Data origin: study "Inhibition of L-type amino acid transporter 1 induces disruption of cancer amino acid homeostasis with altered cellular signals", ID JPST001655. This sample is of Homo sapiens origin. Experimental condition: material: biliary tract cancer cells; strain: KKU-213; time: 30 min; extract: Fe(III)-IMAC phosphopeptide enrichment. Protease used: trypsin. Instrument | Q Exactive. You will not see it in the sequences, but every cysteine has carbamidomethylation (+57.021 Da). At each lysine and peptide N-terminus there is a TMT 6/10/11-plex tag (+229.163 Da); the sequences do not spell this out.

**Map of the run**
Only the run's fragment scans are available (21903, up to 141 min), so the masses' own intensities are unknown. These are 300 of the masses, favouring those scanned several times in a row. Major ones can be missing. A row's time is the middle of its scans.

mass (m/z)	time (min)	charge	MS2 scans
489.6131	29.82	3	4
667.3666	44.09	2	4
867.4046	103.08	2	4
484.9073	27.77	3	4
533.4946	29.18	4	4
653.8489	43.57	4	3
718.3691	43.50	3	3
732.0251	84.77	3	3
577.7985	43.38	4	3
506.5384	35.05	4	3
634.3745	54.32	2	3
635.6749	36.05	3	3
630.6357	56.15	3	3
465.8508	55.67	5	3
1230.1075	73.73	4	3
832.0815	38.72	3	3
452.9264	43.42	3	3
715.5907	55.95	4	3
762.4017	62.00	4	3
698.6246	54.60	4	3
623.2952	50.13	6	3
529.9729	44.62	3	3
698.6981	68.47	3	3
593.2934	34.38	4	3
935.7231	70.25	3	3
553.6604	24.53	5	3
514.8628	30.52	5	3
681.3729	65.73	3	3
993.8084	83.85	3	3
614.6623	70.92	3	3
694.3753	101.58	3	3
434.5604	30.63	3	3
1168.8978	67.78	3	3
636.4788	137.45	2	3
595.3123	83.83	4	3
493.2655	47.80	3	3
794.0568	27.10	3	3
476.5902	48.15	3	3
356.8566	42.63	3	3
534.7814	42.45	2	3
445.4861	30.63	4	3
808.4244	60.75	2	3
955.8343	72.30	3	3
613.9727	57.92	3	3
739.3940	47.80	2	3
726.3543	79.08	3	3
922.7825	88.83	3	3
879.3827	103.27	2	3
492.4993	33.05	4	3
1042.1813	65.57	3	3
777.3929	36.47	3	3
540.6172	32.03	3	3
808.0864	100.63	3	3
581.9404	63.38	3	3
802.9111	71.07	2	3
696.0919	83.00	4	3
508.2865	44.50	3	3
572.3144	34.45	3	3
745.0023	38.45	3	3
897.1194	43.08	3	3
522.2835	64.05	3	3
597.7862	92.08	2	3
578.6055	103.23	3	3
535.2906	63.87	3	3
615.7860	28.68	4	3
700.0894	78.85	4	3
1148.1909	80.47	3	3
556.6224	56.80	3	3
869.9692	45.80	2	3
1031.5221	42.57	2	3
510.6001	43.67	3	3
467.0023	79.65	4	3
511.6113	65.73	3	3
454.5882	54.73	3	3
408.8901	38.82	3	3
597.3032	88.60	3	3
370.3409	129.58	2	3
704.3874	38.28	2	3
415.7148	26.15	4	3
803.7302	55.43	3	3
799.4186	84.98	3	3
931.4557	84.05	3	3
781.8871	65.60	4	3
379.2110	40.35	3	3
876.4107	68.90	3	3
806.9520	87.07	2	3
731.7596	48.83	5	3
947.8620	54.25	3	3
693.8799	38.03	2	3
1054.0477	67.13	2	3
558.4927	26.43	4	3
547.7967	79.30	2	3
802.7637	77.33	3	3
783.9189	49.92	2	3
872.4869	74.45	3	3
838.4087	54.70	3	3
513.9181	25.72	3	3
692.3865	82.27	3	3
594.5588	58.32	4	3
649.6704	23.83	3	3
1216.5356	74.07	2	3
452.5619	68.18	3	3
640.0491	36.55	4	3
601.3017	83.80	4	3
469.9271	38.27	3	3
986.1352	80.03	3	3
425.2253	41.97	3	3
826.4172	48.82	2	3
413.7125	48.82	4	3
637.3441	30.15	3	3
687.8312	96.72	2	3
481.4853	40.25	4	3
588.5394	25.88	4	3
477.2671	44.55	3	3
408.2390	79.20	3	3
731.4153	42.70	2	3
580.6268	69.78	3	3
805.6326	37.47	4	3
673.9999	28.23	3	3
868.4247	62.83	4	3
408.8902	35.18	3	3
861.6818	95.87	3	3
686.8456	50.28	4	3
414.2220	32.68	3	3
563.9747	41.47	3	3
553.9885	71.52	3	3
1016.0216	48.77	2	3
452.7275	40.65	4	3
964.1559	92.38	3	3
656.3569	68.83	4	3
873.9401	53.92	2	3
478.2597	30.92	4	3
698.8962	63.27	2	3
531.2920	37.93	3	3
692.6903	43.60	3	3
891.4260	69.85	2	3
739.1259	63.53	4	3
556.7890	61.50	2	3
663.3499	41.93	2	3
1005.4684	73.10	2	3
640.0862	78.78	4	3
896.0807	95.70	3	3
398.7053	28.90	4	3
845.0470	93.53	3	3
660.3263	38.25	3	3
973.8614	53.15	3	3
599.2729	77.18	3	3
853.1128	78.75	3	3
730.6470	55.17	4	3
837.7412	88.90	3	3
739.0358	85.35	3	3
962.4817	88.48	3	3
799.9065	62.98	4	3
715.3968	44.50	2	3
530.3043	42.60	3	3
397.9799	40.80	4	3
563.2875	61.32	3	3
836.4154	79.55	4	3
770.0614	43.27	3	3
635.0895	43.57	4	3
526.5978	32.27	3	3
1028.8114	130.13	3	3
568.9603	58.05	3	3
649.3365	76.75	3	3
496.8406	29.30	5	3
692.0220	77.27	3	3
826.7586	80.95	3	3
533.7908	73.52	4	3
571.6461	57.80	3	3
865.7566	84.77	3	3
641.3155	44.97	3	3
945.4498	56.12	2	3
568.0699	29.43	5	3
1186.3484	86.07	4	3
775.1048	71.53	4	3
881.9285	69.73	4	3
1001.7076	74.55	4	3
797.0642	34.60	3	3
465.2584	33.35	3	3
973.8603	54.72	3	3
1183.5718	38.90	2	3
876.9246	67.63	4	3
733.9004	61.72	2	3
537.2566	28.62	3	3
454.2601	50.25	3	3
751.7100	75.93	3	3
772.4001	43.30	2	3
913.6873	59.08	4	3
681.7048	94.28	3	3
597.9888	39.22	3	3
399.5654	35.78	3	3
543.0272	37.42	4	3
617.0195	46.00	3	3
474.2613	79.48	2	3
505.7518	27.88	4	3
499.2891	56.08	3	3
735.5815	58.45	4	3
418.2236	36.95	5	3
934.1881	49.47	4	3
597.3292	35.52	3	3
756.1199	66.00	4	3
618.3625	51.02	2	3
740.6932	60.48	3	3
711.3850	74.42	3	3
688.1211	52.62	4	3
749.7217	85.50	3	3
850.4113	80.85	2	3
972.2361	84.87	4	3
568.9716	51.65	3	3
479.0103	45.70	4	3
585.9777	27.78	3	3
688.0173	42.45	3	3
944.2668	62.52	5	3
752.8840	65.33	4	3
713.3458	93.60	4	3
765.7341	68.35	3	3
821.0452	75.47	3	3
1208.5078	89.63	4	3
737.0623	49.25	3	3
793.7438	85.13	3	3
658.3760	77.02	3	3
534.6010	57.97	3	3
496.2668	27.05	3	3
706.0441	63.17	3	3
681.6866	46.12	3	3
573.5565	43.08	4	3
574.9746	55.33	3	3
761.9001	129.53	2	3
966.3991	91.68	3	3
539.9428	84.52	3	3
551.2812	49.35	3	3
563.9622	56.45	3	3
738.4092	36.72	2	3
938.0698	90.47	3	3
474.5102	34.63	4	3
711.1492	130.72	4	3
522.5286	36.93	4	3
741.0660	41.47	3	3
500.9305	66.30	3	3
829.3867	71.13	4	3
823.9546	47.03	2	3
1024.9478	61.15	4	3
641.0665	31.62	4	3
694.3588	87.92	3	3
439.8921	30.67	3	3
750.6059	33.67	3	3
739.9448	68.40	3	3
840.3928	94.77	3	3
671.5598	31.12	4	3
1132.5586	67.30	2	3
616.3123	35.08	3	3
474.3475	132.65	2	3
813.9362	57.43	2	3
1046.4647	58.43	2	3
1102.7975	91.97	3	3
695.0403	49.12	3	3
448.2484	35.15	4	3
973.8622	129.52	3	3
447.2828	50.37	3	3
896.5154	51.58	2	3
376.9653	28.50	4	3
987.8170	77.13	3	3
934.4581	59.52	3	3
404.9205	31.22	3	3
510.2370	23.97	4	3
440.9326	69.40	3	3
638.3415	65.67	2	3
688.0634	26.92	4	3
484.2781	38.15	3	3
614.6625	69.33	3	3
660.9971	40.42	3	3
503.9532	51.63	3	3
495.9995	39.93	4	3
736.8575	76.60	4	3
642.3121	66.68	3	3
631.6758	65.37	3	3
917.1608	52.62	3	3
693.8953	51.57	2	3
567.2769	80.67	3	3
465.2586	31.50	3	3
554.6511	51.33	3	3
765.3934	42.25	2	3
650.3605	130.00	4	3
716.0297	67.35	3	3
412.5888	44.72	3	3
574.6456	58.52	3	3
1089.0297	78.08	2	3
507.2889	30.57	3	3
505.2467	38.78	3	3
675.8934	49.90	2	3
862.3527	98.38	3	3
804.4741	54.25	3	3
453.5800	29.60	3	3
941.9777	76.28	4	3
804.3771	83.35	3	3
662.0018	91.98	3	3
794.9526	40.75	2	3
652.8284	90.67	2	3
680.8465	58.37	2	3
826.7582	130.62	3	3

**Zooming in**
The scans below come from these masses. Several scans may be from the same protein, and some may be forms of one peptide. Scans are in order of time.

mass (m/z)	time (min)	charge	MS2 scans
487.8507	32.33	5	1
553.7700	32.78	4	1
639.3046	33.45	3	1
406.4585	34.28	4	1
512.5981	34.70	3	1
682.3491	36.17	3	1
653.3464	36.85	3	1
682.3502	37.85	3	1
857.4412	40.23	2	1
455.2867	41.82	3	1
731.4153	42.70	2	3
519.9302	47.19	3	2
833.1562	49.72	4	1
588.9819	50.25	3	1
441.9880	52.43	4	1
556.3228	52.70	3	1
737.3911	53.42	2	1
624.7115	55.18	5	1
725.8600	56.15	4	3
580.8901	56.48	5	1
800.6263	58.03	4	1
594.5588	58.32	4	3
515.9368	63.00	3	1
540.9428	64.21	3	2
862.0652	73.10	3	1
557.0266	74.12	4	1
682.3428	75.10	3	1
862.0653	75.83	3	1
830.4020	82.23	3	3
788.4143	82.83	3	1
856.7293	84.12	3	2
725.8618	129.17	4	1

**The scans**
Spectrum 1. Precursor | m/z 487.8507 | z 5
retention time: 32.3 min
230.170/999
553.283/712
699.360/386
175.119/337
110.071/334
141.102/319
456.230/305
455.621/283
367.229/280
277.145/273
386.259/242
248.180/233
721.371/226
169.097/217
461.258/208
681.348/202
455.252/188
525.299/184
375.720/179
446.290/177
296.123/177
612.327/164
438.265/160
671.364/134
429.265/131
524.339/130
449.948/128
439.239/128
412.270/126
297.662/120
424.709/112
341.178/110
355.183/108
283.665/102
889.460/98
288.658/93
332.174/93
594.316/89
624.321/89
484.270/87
Peptide call: HASSSPES[+79.9663]PKPAPAPGSHR
Certainty: 0.70
Competing matches: HASSS[+79.9663]PESPKPAPAPGSHR 0.25
Localization is not certain.
From: Serine/arginine repetitive matrix protein 2 (SRRM2, Q9UQ35)
Annotation, assuming the first: 110.071 immonium H, 141.102 int PA-CO, 169.097 int PA, 175.119 y1, 230.170 intact tag, 277.145 y5^2, 297.662 b4-H2O^2, 341.178 b5-H2O^2, 367.229 b1, 438.265 b2, 456.230 y4, 525.299 b3, 553.283 y5, 594.316 b4-H2O, 612.327 b4, 624.321 y6, 671.364 a5, 681.348 b5-H2O, 699.360 b5, 721.371 y7, 889.460 y9

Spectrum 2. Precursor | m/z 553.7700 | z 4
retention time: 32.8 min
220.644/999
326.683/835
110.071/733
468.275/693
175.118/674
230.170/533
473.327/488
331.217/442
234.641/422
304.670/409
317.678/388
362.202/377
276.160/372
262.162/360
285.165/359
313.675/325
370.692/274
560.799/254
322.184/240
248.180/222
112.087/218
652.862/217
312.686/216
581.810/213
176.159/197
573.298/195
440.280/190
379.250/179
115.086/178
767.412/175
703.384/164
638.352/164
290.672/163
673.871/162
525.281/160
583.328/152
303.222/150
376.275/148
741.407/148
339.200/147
Peptide call: THTT[+79.9663]ALAGRSPS[+79.9663]PASGRR
Certainty: 0.30
Competing matches: THT[+79.9663]TALAGRSPS[+79.9663]PASGRR 0.15; THTT[+79.9663]ALAGRS[+79.9663]PSPASGRR 0.15; THTTALAGRS[+79.9663]PS[+79.9663]PASGRR 0.15; other 0.25
Localization is not certain.
From: Serine/arginine repetitive matrix protein 2 (SRRM2, Q9UQ35), if the peptide is right
Annotation, assuming the first: 110.071 immonium H, 112.087 immonium R-NH3, 175.118 y1, 230.170 intact tag, 234.641 b2^2, 276.160 b3-H2O^2, 285.165 b3^2, 303.222 a1, 313.675 y6-NH3^2, 322.184 y6^2, 326.683 b4-H3PO4^2, 331.217 b1, 362.202 b5-H3PO4^2, 440.280 a2, 468.275 b2, 652.862 b11-H3PO4^2

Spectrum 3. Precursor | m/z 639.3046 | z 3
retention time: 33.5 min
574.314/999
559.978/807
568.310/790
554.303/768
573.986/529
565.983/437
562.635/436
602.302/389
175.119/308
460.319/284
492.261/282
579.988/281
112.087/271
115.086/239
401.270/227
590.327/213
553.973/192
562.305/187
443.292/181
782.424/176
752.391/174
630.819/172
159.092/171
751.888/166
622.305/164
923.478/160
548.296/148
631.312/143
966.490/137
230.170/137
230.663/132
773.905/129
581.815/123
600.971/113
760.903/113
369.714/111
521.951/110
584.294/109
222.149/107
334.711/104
Peptide call: GRS[+79.9663]RS[+79.9663]PQRPGWSR
Certainty: 0.90
Competing matches: none
From: Serine/arginine repetitive matrix protein 2 (SRRM2, Q9UQ35)
Annotation: 112.087 immonium R-NH3, 159.092 immonium W, 175.119 y1, 222.149 b2^2, 230.170 intact tag, 334.711 b4-H3PO4^2, 443.292 b2, 492.261 y8^2, 584.294 y5-H2O, 602.302 y5, 966.490 y8-NH3

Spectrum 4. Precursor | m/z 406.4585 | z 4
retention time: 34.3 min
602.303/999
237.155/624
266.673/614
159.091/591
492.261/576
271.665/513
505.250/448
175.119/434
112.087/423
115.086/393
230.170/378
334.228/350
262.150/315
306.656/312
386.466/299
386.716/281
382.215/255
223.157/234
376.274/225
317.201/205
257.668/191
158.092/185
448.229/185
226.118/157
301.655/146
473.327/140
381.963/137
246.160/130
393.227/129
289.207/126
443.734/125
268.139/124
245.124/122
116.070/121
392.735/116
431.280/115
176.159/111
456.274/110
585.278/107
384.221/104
Compared with scan 3, the neutral mass is about 293.09 Da lighter. The peaks in common include scan 3's y1, y5 and y8^2.
Peptide call: SRS[+79.9663]PQRPGWSR
Certainty: 0.99
Competing matches: none
From: Serine/arginine repetitive matrix protein 2 (SRRM2, Q9UQ35)
Annotation: 112.087 immonium R-NH3, 158.092 y1-NH3, 159.091 immonium W, 175.119 y1, 226.118 int PQ, 230.170 intact tag, 237.155 b2^2, 245.124 y2-NH3, 262.150 y2, 271.665 b3-H3PO4^2, 289.207 a1, 301.655 y5^2, 317.201 b1, 381.963 parent-H3PO4^4, 384.221 b5-H3PO4^2, 443.734 y7^2, 448.229 y3, 456.274 b2-NH3, 492.261 y8^2, 505.250 y4, 585.278 y5-NH3, 602.303 y5

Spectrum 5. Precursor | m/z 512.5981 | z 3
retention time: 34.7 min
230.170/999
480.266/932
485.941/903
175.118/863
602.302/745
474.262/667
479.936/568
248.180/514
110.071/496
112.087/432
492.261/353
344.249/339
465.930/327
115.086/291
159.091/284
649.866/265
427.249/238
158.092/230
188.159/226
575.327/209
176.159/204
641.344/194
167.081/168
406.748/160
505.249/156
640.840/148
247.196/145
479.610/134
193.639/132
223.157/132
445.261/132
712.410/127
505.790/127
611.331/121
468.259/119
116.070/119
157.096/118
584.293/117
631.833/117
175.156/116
Compared with scan 4, this peptide measures about 87.03 Da lighter. Shared peaks include that scan's y1, y4, y5 and y8^2. Shifted by that mass, divided by the ion's charge: scan 4's b2^2 to 193.639 (b1^2 here).
Peptide call: RS[+79.9663]PQRPGWSR
Certainty: 0.99
Competing matches: none
From: Serine/arginine repetitive matrix protein 2 (SRRM2, Q9UQ35)
Annotation: 112.087 immonium R-NH3, 158.092 y1-NH3, 159.091 immonium W, 175.118 y1, 193.639 b1^2, 230.170 intact tag, 479.936 parent-H3PO4^3, 480.266 parent-H3PO4^3+i, 492.261 y8^2, 505.249 y4, 584.293 y5-H2O, 602.302 y5

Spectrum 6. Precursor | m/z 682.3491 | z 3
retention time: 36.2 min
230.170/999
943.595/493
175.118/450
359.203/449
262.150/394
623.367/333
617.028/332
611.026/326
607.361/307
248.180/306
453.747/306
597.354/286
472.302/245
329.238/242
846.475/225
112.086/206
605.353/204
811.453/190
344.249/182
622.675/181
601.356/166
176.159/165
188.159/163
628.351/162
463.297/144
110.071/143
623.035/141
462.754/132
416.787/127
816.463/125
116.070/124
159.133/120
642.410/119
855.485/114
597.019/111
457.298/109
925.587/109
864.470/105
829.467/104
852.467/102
Peptide call: VKSST[+79.9663]PPRQS[+79.9663]PSR
Certainty: 0.70
Competing matches: VKS[+79.9663]STPPRQS[+79.9663]PSR 0.10; VKSS[+79.9663]TPPRQS[+79.9663]PSR 0.10
Localization is not certain.
From: Serine/arginine repetitive matrix protein 2 (SRRM2, Q9UQ35)
Annotation, assuming the first: 112.086 immonium R-NH3, 175.118 y1, 230.170 intact tag, 262.150 y2, 329.238 b1, 359.203 y3, 453.747 y8-H3PO4^2, 472.302 b5-H3PO4^2, 943.595 b5-H3PO4

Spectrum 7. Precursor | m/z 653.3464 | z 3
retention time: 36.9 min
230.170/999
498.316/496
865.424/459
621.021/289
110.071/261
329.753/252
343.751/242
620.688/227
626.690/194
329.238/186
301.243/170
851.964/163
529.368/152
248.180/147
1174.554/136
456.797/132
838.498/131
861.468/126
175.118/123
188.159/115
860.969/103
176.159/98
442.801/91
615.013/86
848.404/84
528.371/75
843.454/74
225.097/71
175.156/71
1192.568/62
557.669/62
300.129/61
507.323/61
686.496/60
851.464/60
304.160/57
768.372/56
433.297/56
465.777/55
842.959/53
Peptide call: VKPET[+79.9663]PPRQSHSG
Certainty: 0.99
Competing matches: none
From: Serine/arginine repetitive matrix protein 2 (SRRM2, Q9UQ35)
Annotation: 110.071 immonium H, 225.097 int SH, 230.170 intact tag, 300.129 y3, 301.243 a1, 329.238 b1, 343.751 b2^2, 456.797 b4^2, 498.316 b5-H3PO4^2, 620.688 parent-H3PO4^3, 621.021 parent-H3PO4^3+i, 686.496 b2, 768.372 y7, 848.404 y8-NH3, 865.424 y8, 1174.554 y11-H3PO4

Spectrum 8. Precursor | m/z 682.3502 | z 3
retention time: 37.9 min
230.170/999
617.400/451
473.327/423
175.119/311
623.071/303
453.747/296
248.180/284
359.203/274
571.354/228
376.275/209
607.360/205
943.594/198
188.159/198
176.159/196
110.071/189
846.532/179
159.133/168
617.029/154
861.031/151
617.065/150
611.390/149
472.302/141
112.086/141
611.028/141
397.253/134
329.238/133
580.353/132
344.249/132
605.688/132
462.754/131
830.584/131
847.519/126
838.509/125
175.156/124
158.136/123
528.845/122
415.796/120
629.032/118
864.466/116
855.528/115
Peptide call: VKSST[+79.9663]PPRQS[+79.9663]PSR
Certainty: 0.65
Competing matches: VKS[+79.9663]STPPRQS[+79.9663]PSR 0.10; VKSS[+79.9663]TPPRQS[+79.9663]PSR 0.10; other 0.15
Localization is not certain.
From: Serine/arginine repetitive matrix protein 2 (SRRM2, Q9UQ35)
Annotation, assuming the first: 112.086 immonium R-NH3, 175.119 y1, 230.170 intact tag, 329.238 b1, 359.203 y3, 453.747 y8-H3PO4^2, 472.302 b5-H3PO4^2, 943.594 b5-H3PO4

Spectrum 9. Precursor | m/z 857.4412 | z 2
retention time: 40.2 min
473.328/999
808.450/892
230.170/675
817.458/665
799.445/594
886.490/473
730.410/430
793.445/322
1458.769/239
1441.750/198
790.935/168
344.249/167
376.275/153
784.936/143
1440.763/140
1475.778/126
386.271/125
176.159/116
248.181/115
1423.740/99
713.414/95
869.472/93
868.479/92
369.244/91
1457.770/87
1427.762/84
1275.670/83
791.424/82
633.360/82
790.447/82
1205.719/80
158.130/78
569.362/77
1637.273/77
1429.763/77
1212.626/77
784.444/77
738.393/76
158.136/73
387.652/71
Peptide call: RSLSGSS[+79.9663]PCPK
Certainty: 0.90
Competing matches: RSLSGS[+79.9663]SPCPK 0.05
Localization is not certain.
From: Serine/arginine repetitive matrix protein 2 (SRRM2, Q9UQ35)
Annotation, assuming the first: 230.170 intact tag, 376.275 y1, 386.271 b1, 473.328 y2, 569.362 b3-NH3, 633.360 y3, 713.414 b5-NH3, 730.410 y4, 808.450 parent-H3PO4^2, 886.490 b7-H3PO4

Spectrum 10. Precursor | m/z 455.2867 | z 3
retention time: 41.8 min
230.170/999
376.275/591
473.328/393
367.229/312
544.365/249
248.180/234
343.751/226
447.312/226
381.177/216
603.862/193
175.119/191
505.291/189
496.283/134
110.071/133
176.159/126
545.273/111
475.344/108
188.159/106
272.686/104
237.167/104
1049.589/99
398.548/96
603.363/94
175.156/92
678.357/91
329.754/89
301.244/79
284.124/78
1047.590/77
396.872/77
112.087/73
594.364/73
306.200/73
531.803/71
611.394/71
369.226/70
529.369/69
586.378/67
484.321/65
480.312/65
Peptide call: VKPET[-18.0106]PPR
Certainty: 0.30
Competing matches: other 0.70
From: Serine/arginine repetitive matrix protein 2 (SRRM2, Q9UQ35), if the peptide is right
Annotation: 112.087 immonium R-NH3, 175.119 y1, 230.170 intact tag, 301.244 a1, 343.751 b2^2, 369.226 y3, 678.357 y6

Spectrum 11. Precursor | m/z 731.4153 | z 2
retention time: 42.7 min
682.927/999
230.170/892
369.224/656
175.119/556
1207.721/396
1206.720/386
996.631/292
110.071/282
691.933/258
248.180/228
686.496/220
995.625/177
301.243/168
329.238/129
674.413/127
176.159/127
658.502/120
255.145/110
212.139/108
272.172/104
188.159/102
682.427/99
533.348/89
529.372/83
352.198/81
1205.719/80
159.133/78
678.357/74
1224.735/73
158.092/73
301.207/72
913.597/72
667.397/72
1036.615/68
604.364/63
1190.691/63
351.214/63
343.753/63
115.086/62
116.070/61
Relative to scan 7, the neutral mass is about 496.20 Da lighter. Shared peaks include scan 7's b1 and b2. Shifted by that mass: that scan's y7 to 272.172 (y2 here), y8 to 369.224 (y3 here).
Peptide call: VKPET[+79.9663]PPR
Certainty: 0.99
Competing matches: none
From: Serine/arginine repetitive matrix protein 2 (SRRM2, Q9UQ35)
Annotation: 158.092 y1-NH3, 175.119 y1, 230.170 intact tag, 255.145 y2-NH3, 272.172 y2, 301.243 a1, 329.238 b1, 351.214 y3-H2O, 352.198 y3-NH3, 369.224 y3, 658.502 a2, 678.357 y6-H3PO4, 682.427 parent-H3PO4^2, 686.496 b2, 995.625 b5-H3PO4

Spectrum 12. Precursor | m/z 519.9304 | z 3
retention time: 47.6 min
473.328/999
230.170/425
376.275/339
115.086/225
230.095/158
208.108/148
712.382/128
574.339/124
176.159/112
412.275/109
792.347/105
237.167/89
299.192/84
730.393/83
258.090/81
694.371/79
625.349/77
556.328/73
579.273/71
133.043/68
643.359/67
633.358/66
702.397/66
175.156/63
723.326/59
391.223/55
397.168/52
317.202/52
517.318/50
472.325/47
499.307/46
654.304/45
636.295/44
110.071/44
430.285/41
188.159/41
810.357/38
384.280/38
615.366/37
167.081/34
Peptide call: SLSGSS[+79.9663]PCPK
Certainty: 0.45
Competing matches: SLSGS[+79.9663]SPCPK 0.25; S[+79.9663]LSGSSPCPK 0.20; SLS[+79.9663]GSSPCPK 0.15
Localization is not certain.
From: Serine/arginine repetitive matrix protein 2 (SRRM2, Q9UQ35)
Annotation, assuming the first: 133.043 immonium C(cam), 230.095 int PC-CO, 230.170 intact tag, 237.167 y2^2, 258.090 int PC, 317.202 b1, 376.275 y1, 412.275 b2-H2O, 430.285 b2, 473.328 y2, 499.307 b3-H2O, 517.318 b3, 556.328 b4-H2O, 574.339 b4, 633.358 y3, 643.359 b5-H2O, 730.393 b6-H3PO4, 810.357 b6-H2O

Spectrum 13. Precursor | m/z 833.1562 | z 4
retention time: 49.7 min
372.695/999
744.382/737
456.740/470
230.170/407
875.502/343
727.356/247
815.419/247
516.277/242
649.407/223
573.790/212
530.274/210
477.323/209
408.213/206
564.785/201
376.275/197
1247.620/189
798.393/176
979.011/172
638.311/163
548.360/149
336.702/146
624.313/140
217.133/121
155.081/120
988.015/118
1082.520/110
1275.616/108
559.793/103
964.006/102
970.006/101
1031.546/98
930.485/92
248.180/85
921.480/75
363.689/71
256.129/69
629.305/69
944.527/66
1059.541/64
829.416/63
Peptide call: RGEGDAPFSEPGTTSTQRPSS[+79.9663]PETATK
Certainty: 0.75
Competing matches: RGEGDAPFSEPGTTSTQRPS[+79.9663]SPETATK 0.05; other 0.20
Localization is not certain.
From: Serine/arginine repetitive matrix protein 2 (SRRM2, Q9UQ35)
Annotation, assuming the first: 155.081 int PG, 230.170 intact tag, 256.129 int PGT, 363.689 b5-H2O^2, 372.695 b5^2, 376.275 y1, 408.213 b6^2, 456.740 b7^2, 477.323 y2, 516.277 y8-H3PO4^2, 530.274 b8^2, 548.360 y3, 564.785 b9-H2O^2, 573.790 b9^2, 629.305 b10-H2O^2, 638.311 b10^2, 649.407 y4, 727.356 b5-NH3, 744.382 b5, 798.393 b6-NH3, 815.419 b6, 875.502 y6, 930.485 y16-H3PO4^2, 944.527 y7-H3PO4, 979.011 y17-H3PO4^2, 1031.546 y8-H3PO4, 1059.541 b8, 1247.620 a10, 1275.616 b10

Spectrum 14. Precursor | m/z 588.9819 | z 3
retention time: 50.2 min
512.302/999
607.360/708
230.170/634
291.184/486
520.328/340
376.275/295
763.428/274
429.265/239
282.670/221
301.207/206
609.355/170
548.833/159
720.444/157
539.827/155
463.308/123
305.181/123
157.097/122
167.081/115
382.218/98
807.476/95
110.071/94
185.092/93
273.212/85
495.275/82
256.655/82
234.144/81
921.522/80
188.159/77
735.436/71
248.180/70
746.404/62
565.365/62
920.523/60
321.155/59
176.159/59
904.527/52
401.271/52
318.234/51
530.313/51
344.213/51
Peptide call: AQT[+79.9663]PPGPSLSGSK
Certainty: 0.99
Competing matches: none
From: Serine/arginine repetitive matrix protein 2 (SRRM2, Q9UQ35)
Annotation: 157.097 int PS-CO, 167.081 int PS-H2O, 185.092 int PS, 230.170 intact tag, 273.212 a1, 301.207 b1, 376.275 y1, 401.271 a2, 429.265 b2, 463.308 y2, 512.302 b3-H3PO4, 520.328 y3, 607.360 y4, 609.355 b4-H3PO4, 720.444 y5, 763.428 b6-H3PO4, 807.476 y6, 904.527 y7

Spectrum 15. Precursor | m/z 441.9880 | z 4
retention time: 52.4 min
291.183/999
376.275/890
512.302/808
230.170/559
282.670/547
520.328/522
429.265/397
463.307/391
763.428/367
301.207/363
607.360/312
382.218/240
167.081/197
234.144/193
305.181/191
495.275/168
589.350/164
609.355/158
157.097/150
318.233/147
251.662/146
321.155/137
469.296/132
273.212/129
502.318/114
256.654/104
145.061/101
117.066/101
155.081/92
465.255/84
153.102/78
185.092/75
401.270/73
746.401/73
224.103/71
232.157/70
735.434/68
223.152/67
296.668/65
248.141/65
The same neutral mass as scan 14, in a different charge state, but 2 min later. Shared peaks include that scan's b1, b2, y1, y2, y3 and y4.
Peptide call: AQT[+79.9663]PPGPSLSGSK
Certainty: 0.99
Competing matches: none
From: Serine/arginine repetitive matrix protein 2 (SRRM2, Q9UQ35)
Annotation: 117.066 int SG-CO, 145.061 int SG, 155.081 int PG, 157.097 int PS-CO, 167.081 int PS-H2O, 185.092 int PS, 223.152 y2-H2O^2, 230.170 intact tag, 232.157 y2^2, 251.662 y3-H2O^2, 273.212 a1, 301.207 b1, 376.275 y1, 401.270 a2, 429.265 b2, 463.307 y2, 502.318 y3-H2O, 512.302 b3-H3PO4, 520.328 y3, 589.350 y4-H2O, 607.360 y4, 609.355 b4-H3PO4, 763.428 b6-H3PO4

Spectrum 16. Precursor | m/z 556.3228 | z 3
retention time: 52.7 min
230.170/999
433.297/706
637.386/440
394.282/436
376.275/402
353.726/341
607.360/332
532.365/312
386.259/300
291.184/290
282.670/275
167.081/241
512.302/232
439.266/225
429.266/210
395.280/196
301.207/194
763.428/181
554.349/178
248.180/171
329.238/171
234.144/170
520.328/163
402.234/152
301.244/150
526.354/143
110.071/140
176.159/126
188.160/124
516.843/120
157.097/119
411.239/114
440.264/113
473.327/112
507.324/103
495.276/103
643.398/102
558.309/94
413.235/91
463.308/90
Compared with scan 15, this peptide measures about 97.98 Da lighter. The peaks in common include scan 15's b1, b2, y1, y2, y3 and y4.
Peptide call: AQT[-18.0106]PPGPSLSGSK
Certainty: 0.90
Competing matches: none
From: Serine/arginine repetitive matrix protein 2 (SRRM2, Q9UQ35)
Annotation: 230.170 intact tag, 301.207 b1, 376.275 y1, 429.266 b2, 463.308 y2, 495.276 b3-NH3, 512.302 b3, 520.328 y3, 607.360 y4, 763.428 b6

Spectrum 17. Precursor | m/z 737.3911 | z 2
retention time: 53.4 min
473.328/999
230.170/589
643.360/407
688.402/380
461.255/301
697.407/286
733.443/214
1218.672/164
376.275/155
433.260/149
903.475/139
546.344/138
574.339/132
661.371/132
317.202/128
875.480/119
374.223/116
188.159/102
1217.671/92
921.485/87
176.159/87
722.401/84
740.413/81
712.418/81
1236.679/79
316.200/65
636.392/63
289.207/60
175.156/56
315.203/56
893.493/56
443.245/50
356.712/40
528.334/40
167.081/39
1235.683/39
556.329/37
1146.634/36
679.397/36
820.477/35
Peptide call: SGSIS[+79.9663]PYPK
Certainty: 0.99
Competing matches: none
From: Serine/arginine repetitive matrix protein 2 (SRRM2, Q9UQ35)
Annotation: 230.170 intact tag, 289.207 a1, 317.202 b1, 374.223 b2, 376.275 y1, 433.260 a3, 443.245 b3-H2O, 461.255 b3, 473.328 y2, 546.344 a4, 556.329 b4-H2O, 574.339 b4, 636.392 y3, 643.360 b5-H3PO4, 688.402 parent-H3PO4^2, 733.443 y4, 740.413 b6-H3PO4, 903.475 b7-H3PO4

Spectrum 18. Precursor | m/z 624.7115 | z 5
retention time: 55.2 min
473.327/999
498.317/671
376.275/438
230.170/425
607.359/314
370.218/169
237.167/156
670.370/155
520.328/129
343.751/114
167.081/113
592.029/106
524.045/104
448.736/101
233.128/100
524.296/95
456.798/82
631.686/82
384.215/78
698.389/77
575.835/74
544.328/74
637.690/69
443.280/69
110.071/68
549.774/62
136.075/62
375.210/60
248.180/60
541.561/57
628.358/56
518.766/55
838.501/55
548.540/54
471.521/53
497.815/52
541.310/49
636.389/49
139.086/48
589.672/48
Peptide call: VKPET[+79.9663]PPRQS[+79.9663]HSGSIS[+79.9663]PYPK
Certainty: 0.15
Competing matches: VKPET[+79.9663]PPRQSHS[+79.9663]GSIS[+79.9663]PYPK 0.15; VKPET[+79.9663]PPRQSHSGS[+79.9663]IS[+79.9663]PYPK 0.10; other 0.60
Localization is not certain.
From: Serine/arginine repetitive matrix protein 2 (SRRM2, Q9UQ35), if the peptide is right
Annotation, assuming the first: 110.071 immonium H, 136.075 immonium Y, 230.170 intact tag, 237.167 y2^2, 343.751 b2^2, 376.275 y1, 456.798 b4^2, 473.327 y2, 498.317 b5-H3PO4^2, 636.389 y3

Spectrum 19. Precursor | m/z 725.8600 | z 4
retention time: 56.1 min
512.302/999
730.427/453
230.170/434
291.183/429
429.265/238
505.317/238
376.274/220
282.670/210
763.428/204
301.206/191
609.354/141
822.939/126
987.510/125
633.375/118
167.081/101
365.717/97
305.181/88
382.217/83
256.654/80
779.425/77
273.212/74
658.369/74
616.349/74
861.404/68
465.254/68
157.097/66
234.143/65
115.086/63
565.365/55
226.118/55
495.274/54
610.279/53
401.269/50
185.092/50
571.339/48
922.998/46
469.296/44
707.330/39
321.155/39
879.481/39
Relative to scan 14, this peptide measures about 1135.49 Da heavier. Shared peaks include that scan's b1, b2 and y1.
Peptide call: AQT[+79.9663]PPGPSLSGSKS[+79.9663]PCPQEK
Certainty: 0.80
Competing matches: AQT[+79.9663]PPGPSLSGS[+79.9663]KSPCPQEK 0.20
Localization is not certain.
From: Serine/arginine repetitive matrix protein 2 (SRRM2, Q9UQ35)
Annotation, assuming the first: 157.097 int PS-CO, 167.081 int PS-H2O, 185.092 int PS, 226.118 int PQ, 230.170 intact tag, 273.212 a1, 301.206 b1, 365.717 y4^2, 376.274 y1, 401.269 a2, 429.265 b2, 505.317 y2, 512.302 b3-H3PO4, 609.354 b4-H3PO4, 610.279 b3, 616.349 y3-NH3, 633.375 y3, 707.330 b4, 730.427 y4, 763.428 b6-H3PO4, 779.425 y10-H3PO4^2, 822.939 y11-H3PO4^2, 861.404 b6, 879.481 y12-H3PO4^2, 922.998 y13-H3PO4^2, 987.510 y6

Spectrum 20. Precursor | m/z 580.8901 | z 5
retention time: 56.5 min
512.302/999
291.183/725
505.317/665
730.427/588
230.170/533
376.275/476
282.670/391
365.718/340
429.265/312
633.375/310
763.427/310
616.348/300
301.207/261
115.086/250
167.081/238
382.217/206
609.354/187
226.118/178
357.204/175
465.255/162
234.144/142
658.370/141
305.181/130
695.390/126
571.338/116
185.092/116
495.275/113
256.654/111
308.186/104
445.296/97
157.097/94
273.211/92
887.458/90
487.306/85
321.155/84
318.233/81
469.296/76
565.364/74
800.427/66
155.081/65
Relative to scan 14, this peptide measures about 1135.49 Da heavier. Recurring here: that scan's b1, b2 and y1.
Peptide call: AQT[+79.9663]PPGPSLSGSKS[+79.9663]PCPQEK
Certainty: 0.50
Competing matches: AQT[+79.9663]PPGPSLS[+79.9663]GSKSPCPQEK 0.15; AQT[+79.9663]PPGPS[+79.9663]LSGSKSPCPQEK 0.10; AQT[+79.9663]PPGPSLSGS[+79.9663]KSPCPQEK 0.10
Localization is not certain.
From: Serine/arginine repetitive matrix protein 2 (SRRM2, Q9UQ35)
Annotation, assuming the first: 155.081 int PG, 157.097 int PS-CO, 167.081 int PS-H2O, 185.092 int PS, 226.118 int PQ, 230.170 intact tag, 273.211 a1, 301.207 b1, 308.186 y3-H2O^2, 357.204 y4-NH3^2, 365.718 y4^2, 376.275 y1, 429.265 b2, 445.296 int SK, 487.306 y2-H2O, 505.317 y2, 512.302 b3-H3PO4, 609.354 b4-H3PO4, 616.348 y3-NH3, 633.375 y3, 730.427 y4, 763.427 b6-H3PO4

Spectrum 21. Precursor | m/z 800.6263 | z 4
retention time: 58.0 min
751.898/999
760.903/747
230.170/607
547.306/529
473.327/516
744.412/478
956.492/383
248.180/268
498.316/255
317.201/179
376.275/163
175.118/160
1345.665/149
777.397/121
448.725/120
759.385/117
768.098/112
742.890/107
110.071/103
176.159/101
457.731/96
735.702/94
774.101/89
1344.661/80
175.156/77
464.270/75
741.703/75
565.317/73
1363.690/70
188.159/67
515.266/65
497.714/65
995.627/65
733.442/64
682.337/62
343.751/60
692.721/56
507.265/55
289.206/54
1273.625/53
Peptide call: VKPET[+79.9663]PPRQS[+79.9663]HS[+79.9663]GSIS[+79.9663]PYPK
Certainty: 0.35
Competing matches: VKPET[+79.9663]PPRQS[+79.9663]HSGS[+79.9663]IS[+79.9663]PYPK 0.25; VKPET[+79.9663]PPRQSHS[+79.9663]GS[+79.9663]IS[+79.9663]PYPK 0.20; VKPET[+79.9663]PPRQS[+79.9663]HS[+79.9663]GS[+79.9663]ISPYPK 0.05; other 0.15
Localization is not certain.
From: Serine/arginine repetitive matrix protein 2 (SRRM2, Q9UQ35)
Annotation, assuming the first: 110.071 immonium H, 230.170 intact tag, 343.751 b2^2, 376.275 y1, 473.327 y2, 498.316 b5-H3PO4^2, 507.265 y6^2, 547.306 b5^2, 682.337 y10-H3PO4^2, 733.442 y4, 995.627 b5-H3PO4

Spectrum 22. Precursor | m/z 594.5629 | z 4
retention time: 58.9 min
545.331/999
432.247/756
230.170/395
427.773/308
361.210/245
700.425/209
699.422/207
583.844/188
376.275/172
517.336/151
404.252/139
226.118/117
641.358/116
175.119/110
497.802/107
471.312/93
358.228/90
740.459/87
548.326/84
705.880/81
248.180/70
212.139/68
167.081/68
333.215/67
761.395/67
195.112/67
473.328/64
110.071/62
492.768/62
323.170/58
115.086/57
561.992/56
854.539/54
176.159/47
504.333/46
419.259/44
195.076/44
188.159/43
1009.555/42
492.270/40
Peptide call: MALPPQEDATAS[+79.9663]PPRQK
Certainty: 0.95
Competing matches: none
From: Serine/arginine repetitive matrix protein 2 (SRRM2, Q9UQ35)
Annotation: 195.112 int PP, 226.118 int PQ, 230.170 intact tag, 323.170 int PPQ, 333.215 a1, 361.210 b1, 376.275 y1, 404.252 a2, 419.259 y5-NH3^2, 427.773 y5^2, 432.247 b2, 497.802 y7-H3PO4^2, 504.333 y2, 517.336 a3, 545.331 b3, 548.326 y8-H3PO4^2, 583.844 y9-H3PO4^2, 641.358 y10-H3PO4^2, 705.880 y11-H3PO4^2, 740.459 y4-NH3, 854.539 y5

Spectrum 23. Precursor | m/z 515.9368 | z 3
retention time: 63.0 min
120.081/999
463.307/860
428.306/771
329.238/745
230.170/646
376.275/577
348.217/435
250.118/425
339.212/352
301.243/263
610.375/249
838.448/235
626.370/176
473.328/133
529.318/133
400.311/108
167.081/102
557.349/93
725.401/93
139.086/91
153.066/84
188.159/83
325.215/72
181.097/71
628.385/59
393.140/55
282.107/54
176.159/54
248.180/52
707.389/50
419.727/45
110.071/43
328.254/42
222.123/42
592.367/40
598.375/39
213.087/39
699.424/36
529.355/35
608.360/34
Peptide call: VVES[+79.9663]PDFSK
Certainty: 0.99
Competing matches: none
From: SEC23-interacting protein (SEC23IP, Q9Y6Y8)
Annotation: 120.081 immonium F, 213.087 int PD, 230.170 intact tag, 301.243 a1, 329.238 b1, 376.275 y1, 400.311 a2, 428.306 b2, 463.307 y2, 529.355 a3, 557.349 b3, 592.367 y3-H2O, 610.375 y3, 626.370 b4-H3PO4, 707.389 y4-H2O, 725.401 y4, 838.448 b6-H3PO4

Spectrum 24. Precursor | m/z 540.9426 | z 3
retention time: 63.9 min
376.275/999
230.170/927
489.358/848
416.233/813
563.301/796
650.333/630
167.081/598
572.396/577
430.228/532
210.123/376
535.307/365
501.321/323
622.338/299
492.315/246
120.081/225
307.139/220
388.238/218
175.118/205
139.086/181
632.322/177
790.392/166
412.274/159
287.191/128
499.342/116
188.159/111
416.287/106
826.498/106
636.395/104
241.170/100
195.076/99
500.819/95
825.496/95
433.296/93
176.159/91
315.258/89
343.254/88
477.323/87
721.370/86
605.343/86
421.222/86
Peptide call: GEFSAS[+79.9663]PM[+15.9949]LK
Certainty: 0.99
Competing matches: none
From: Serine/arginine repetitive matrix protein 2 (SRRM2, Q9UQ35)
Annotation: 120.081 immonium F, 230.170 intact tag, 287.191 b1, 376.275 y1, 388.238 a2, 416.233 b2, 489.358 y2, 535.307 a3, 563.301 b3, 572.396 y3-CH4SO, 622.338 a4, 632.322 b4-H2O, 636.395 y3, 650.333 b4, 721.370 b5, 790.392 b6-H3PO4

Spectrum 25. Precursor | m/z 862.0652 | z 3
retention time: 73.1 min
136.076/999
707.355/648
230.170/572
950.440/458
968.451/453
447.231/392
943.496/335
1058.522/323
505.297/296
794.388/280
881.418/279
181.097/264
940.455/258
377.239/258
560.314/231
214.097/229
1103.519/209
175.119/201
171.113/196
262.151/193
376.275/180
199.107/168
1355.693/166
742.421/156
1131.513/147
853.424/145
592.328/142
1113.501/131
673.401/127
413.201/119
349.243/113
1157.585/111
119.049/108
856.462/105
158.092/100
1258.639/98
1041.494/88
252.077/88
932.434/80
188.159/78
Peptide call: FQSDSSSYPTVDSNS[+79.9663]LLGQSR
Certainty: 0.98
Competing matches: none
From: Serine/arginine repetitive matrix protein 2 (SRRM2, Q9UQ35)
Annotation: 136.076 immonium Y, 158.092 y1-NH3, 171.113 int LG, 175.119 y1, 181.097 int PT-H2O, 199.107 int PT, 230.170 intact tag, 262.151 y2, 349.243 a1, 377.239 b1, 413.201 int PTVD, 447.231 y4, 505.297 b2, 560.314 y5, 592.328 b3, 673.401 y6, 707.355 b4, 742.421 y7-H3PO4, 794.388 b5, 853.424 a6, 856.462 y8-H3PO4, 881.418 b6, 940.455 a7, 943.496 y9-H3PO4, 950.440 b7-H2O, 968.451 b7, 1058.522 y10-H3PO4, 1103.519 a8, 1113.501 b8-H2O, 1131.513 b8, 1157.585 y11-H3PO4, 1258.639 y12-H3PO4, 1355.693 y13-H3PO4

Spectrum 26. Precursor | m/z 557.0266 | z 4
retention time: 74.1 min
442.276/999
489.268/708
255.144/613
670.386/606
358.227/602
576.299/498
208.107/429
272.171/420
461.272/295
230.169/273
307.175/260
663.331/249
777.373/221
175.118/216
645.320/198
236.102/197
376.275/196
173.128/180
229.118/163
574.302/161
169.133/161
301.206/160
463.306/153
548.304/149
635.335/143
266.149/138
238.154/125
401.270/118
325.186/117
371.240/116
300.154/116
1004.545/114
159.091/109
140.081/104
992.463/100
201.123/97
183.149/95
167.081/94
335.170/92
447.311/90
Peptide call: AGMSSNQSISS[+79.9663]PVLDAVPR
Certainty: 0.65
Competing matches: AGMSSNQSIS[+79.9663]SPVLDAVPR 0.25
Localization is not certain.
From: Serine/arginine repetitive matrix protein 2 (SRRM2, Q9UQ35)
Annotation, assuming the first: 173.128 int SI-CO, 175.118 y1, 201.123 int SI, 229.118 int LD, 230.169 intact tag, 255.144 y2-NH3, 272.171 y2, 300.154 int LDA, 301.206 b1, 358.227 b2, 371.240 y3, 442.276 y4, 461.272 a3, 489.268 b3, 548.304 a4, 576.299 b4, 635.335 a5, 645.320 b5-H2O, 663.331 b5, 670.386 y6, 777.373 b6, 992.463 b8

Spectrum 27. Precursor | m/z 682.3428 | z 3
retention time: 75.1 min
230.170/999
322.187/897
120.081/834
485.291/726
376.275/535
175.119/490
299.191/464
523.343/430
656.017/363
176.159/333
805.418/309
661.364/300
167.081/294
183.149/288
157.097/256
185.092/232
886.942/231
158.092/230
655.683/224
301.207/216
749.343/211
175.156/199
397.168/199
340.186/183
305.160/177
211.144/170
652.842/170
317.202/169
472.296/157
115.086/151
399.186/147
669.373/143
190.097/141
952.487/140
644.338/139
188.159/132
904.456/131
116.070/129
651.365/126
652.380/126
Peptide call: S[+79.9663]PLRENSFGSPLEFR
Certainty: 0.75
Competing matches: SPLRENS[+79.9663]FGSPLEFR 0.15
Localization is not certain.
From: Serine/arginine repetitive matrix protein 2 (SRRM2, Q9UQ35)
Annotation, assuming the first: 120.081 immonium F, 158.092 y1-NH3, 175.119 y1, 230.170 intact tag, 305.160 y2-NH3, 322.187 y2, 340.186 int PLE, 397.168 b1, 644.338 y5-NH3, 661.364 y5, 805.418 y7, 952.487 y8

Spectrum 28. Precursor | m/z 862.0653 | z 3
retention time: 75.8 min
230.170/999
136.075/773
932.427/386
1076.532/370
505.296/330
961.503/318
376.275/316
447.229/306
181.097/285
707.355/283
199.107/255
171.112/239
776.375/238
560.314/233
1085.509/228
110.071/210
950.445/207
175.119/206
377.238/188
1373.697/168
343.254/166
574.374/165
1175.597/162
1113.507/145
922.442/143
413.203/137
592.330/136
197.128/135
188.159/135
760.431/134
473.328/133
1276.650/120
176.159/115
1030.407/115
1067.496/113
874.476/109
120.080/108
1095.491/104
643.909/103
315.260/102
The same precursor as scan 25, but 3 min later. A modification may sit on another residue here, which would move the fragments between the two sites. Shared peaks include that scan's b1, b2, b3, b4, y1, y4 and y5.
Peptide call: FQSDS[+79.9663]SSYPTVDSNSLLGQSR
Certainty: 0.70
Competing matches: FQSDSSS[+79.9663]YPTVDSNSLLGQSR 0.15; FQSDSS[+79.9663]SYPTVDSNSLLGQSR 0.15
Localization is not certain.
From: Serine/arginine repetitive matrix protein 2 (SRRM2, Q9UQ35)
Annotation, assuming the first: 120.080 immonium F, 136.075 immonium Y, 171.112 int LG, 175.119 y1, 181.097 int PT-H2O, 199.107 int PT, 230.170 intact tag, 377.238 b1, 413.203 int PTVD, 447.229 y4, 505.296 b2, 560.314 y5, 592.330 b3, 707.355 b4, 760.431 y7, 776.375 b5-H3PO4, 874.476 y8, 950.445 b7-H3PO4, 961.503 y9, 1030.407 b7-H2O, 1076.532 y10, 1113.507 b8-H3PO4, 1175.597 y11, 1276.650 y12, 1373.697 y13

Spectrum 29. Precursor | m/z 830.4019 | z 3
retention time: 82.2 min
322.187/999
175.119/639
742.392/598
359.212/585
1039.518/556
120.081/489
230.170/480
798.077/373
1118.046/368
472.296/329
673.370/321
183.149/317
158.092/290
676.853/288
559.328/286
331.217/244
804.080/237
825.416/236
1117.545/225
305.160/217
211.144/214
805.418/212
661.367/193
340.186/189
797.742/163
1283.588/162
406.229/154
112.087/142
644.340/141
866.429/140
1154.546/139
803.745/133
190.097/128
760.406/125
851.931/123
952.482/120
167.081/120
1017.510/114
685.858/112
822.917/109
Peptide call: ELSNSPLREN[+0.9840]S[+79.9663]FGSPLEFR
Certainty: 0.55
Competing matches: ELSNS[+79.9663]PLRENSFGSPLEFR via the M+1 peak 0.30; other 0.15
From: Serine/arginine repetitive matrix protein 2 (SRRM2, Q9UQ35)
Annotation, assuming the first: 112.087 immonium R-NH3, 120.081 immonium F, 158.092 y1-NH3, 175.119 y1, 183.149 int PL-CO, 211.144 int PL, 230.170 intact tag, 305.160 y2-NH3, 322.187 y2, 331.217 a1, 340.186 int PLE, 359.212 b1, 472.296 b2, 559.328 b3, 644.340 y5-NH3, 661.367 y5, 673.370 b4, 676.853 b10-H2O^2, 685.858 b10^2, 742.392 b5-H2O, 760.406 b5, 797.742 parent-H3PO4^3, 798.077 parent-H3PO4^3+i, 805.418 y7, 952.482 y8

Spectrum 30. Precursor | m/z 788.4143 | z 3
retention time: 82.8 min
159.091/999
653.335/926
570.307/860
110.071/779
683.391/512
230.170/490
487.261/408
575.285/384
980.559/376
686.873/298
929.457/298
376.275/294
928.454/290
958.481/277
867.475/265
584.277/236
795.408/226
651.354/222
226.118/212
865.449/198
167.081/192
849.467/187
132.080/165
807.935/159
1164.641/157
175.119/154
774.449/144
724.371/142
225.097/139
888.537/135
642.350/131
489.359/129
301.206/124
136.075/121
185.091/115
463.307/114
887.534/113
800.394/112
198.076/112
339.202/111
Peptide call: SEEPAGQILSHLSS[+79.9663]ELK
Certainty: 0.45
Competing matches: SEEPAGQILSHLS[+79.9663]SELK 0.45
Localization is not certain.
From: Serine/arginine repetitive matrix protein 2 (SRRM2, Q9UQ35)
Annotation, assuming the first: 110.071 immonium H, 226.118 int PAG, 230.170 intact tag, 376.275 y1, 489.359 y2, 575.285 b3, 653.335 y9-NH3^2, 774.449 y5-H3PO4, 800.394 b6, 887.534 y6-H3PO4, 928.454 b7, 929.457 b7+i

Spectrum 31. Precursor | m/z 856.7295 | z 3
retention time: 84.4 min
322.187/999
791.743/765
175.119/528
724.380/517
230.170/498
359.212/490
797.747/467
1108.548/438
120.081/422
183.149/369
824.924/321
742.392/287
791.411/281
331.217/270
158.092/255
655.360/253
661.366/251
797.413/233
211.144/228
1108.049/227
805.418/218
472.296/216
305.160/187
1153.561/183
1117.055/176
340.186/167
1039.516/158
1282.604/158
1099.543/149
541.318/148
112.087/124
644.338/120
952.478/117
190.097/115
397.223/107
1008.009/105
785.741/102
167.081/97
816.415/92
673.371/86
Peptide call: ELS[+79.9663]NS[+79.9663]PLRENSFGSPLEFR
Certainty: 0.98
Competing matches: none
From: Serine/arginine repetitive matrix protein 2 (SRRM2, Q9UQ35)
Annotation: 112.087 immonium R-NH3, 120.081 immonium F, 158.092 y1-NH3, 175.119 y1, 183.149 int PL-CO, 211.144 int PL, 230.170 intact tag, 305.160 y2-NH3, 322.187 y2, 331.217 a1, 340.186 int PLE, 359.212 b1, 472.296 b2, 541.318 b3-H3PO4, 644.338 y5-NH3, 655.360 b4-H3PO4, 661.366 y5, 805.418 y7, 816.415 y14-NH3^2, 824.924 y14^2, 952.478 y8, 1039.516 y9, 1153.561 y10, 1282.604 y11

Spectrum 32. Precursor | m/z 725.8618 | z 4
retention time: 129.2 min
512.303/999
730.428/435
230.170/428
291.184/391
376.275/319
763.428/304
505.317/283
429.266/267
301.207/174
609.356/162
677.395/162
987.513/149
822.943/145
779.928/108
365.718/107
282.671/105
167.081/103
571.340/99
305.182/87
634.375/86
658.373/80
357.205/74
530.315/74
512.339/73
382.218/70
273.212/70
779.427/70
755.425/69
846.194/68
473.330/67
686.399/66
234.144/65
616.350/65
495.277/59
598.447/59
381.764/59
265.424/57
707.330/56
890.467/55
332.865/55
Against scan 14, this peptide measures about 1135.49 Da heavier. Shared peaks include scan 14's b1, b2 and y1.
Peptide call: AQT[+79.9663]PPGPSLSGSKS[+79.9663]PCPQEK
Certainty: 0.75
Competing matches: AQT[+79.9663]PPGPSLSGS[+79.9663]KSPCPQEK 0.20
Localization is not certain.
From: Serine/arginine repetitive matrix protein 2 (SRRM2, Q9UQ35)
Annotation, assuming the first: 230.170 intact tag, 273.212 a1, 301.207 b1, 357.205 y4-NH3^2, 365.718 y4^2, 376.275 y1, 429.266 b2, 505.317 y2, 512.303 b3-H3PO4, 609.356 b4-H3PO4, 616.350 y3-NH3, 707.330 b4, 730.428 y4, 763.428 b6-H3PO4, 779.427 y10-H3PO4^2, 779.928 y10-H3PO4^2+i, 822.943 y11-H3PO4^2, 890.467 y5, 987.513 y6

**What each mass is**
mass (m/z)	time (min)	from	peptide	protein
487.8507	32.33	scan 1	HASSSPES[+79.9663]PKPAPAPGSHR (site uncertain)	SRRM2
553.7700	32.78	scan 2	THTT[+79.9663]ALAGRSPS[+79.9663]PASGRR (only a guess)	SRRM2, if the peptide is right
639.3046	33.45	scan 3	GRS[+79.9663]RS[+79.9663]PQRPGWSR	SRRM2
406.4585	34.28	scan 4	SRS[+79.9663]PQRPGWSR	SRRM2
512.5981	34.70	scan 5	RS[+79.9663]PQRPGWSR	SRRM2
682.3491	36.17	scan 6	VKSST[+79.9663]PPRQS[+79.9663]PSR (site uncertain)	SRRM2
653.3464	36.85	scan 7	VKPET[+79.9663]PPRQSHSG	SRRM2
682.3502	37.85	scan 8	VKSST[+79.9663]PPRQS[+79.9663]PSR (site uncertain)	SRRM2
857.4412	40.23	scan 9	RSLSGSS[+79.9663]PCPK (site uncertain)	SRRM2
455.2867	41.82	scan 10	VKPET[-18.0106]PPR (only a guess)	SRRM2, if the peptide is right
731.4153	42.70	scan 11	VKPET[+79.9663]PPR	SRRM2
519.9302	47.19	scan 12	SLSGSS[+79.9663]PCPK (site uncertain)	SRRM2
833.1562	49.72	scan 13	RGEGDAPFSEPGTTSTQRPSS[+79.9663]PETATK (site uncertain)	SRRM2
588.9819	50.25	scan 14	AQT[+79.9663]PPGPSLSGSK	SRRM2
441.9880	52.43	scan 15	AQT[+79.9663]PPGPSLSGSK	SRRM2
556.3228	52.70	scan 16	AQT[-18.0106]PPGPSLSGSK	SRRM2
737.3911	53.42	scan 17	SGSIS[+79.9663]PYPK	SRRM2
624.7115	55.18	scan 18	VKPET[+79.9663]PPRQS[+79.9663]HSGSIS[+79.9663]PYPK (only a guess)	SRRM2, if the peptide is right
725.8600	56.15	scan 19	AQT[+79.9663]PPGPSLSGSKS[+79.9663]PCPQEK (site uncertain)	SRRM2
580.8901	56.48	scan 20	AQT[+79.9663]PPGPSLSGSKS[+79.9663]PCPQEK (site uncertain)	SRRM2
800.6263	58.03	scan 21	VKPET[+79.9663]PPRQS[+79.9663]HS[+79.9663]GSIS[+79.9663]PYPK (site uncertain)	SRRM2
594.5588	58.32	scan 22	MALPPQEDATAS[+79.9663]PPRQK	SRRM2
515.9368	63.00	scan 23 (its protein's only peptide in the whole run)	VVES[+79.9663]PDFSK	SEC23IP (rests on one peptide)
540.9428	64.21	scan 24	GEFSAS[+79.9663]PM[+15.9949]LK	SRRM2
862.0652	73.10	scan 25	FQSDSSSYPTVDSNS[+79.9663]LLGQSR	SRRM2
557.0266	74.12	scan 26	AGMSSNQSISS[+79.9663]PVLDAVPR (site uncertain)	SRRM2
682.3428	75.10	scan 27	S[+79.9663]PLRENSFGSPLEFR (site uncertain)	SRRM2
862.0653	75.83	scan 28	FQSDS[+79.9663]SSYPTVDSNSLLGQSR (site uncertain)	SRRM2
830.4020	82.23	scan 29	ELSNSPLREN[+0.9840]S[+79.9663]FGSPLEFR (modification uncertain)	SRRM2
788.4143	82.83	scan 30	SEEPAGQILSHLSS[+79.9663]ELK (site uncertain)	SRRM2
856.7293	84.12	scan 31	ELS[+79.9663]NS[+79.9663]PLRENSFGSPLEFR	SRRM2
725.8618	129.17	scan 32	AQT[+79.9663]PPGPSLSGSKS[+79.9663]PCPQEK (site uncertain)	SRRM2

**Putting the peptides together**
- Scans 1, 3, 4, 5, 6, 7, 8, 9, 11, 12, 13, 14, 15, 16, 17, 19, 20, 21, 22, 24, 25, 26, 27, 28, 29, 30, 31 and 32: 21 peptides of Serine/arginine repetitive matrix protein 2 (SRRM2, Q9UQ35). These scans cover residues 303-329, 433-451, 532-544, 777-787, 899-911, 979-998, 1001-1020, 1119-1128, 1138-1158, 1168-1184, 1245-1261, 1316-1334 and 1394-1412 of its 2752 residues. Scans 2, 10 and 18 may belong here too.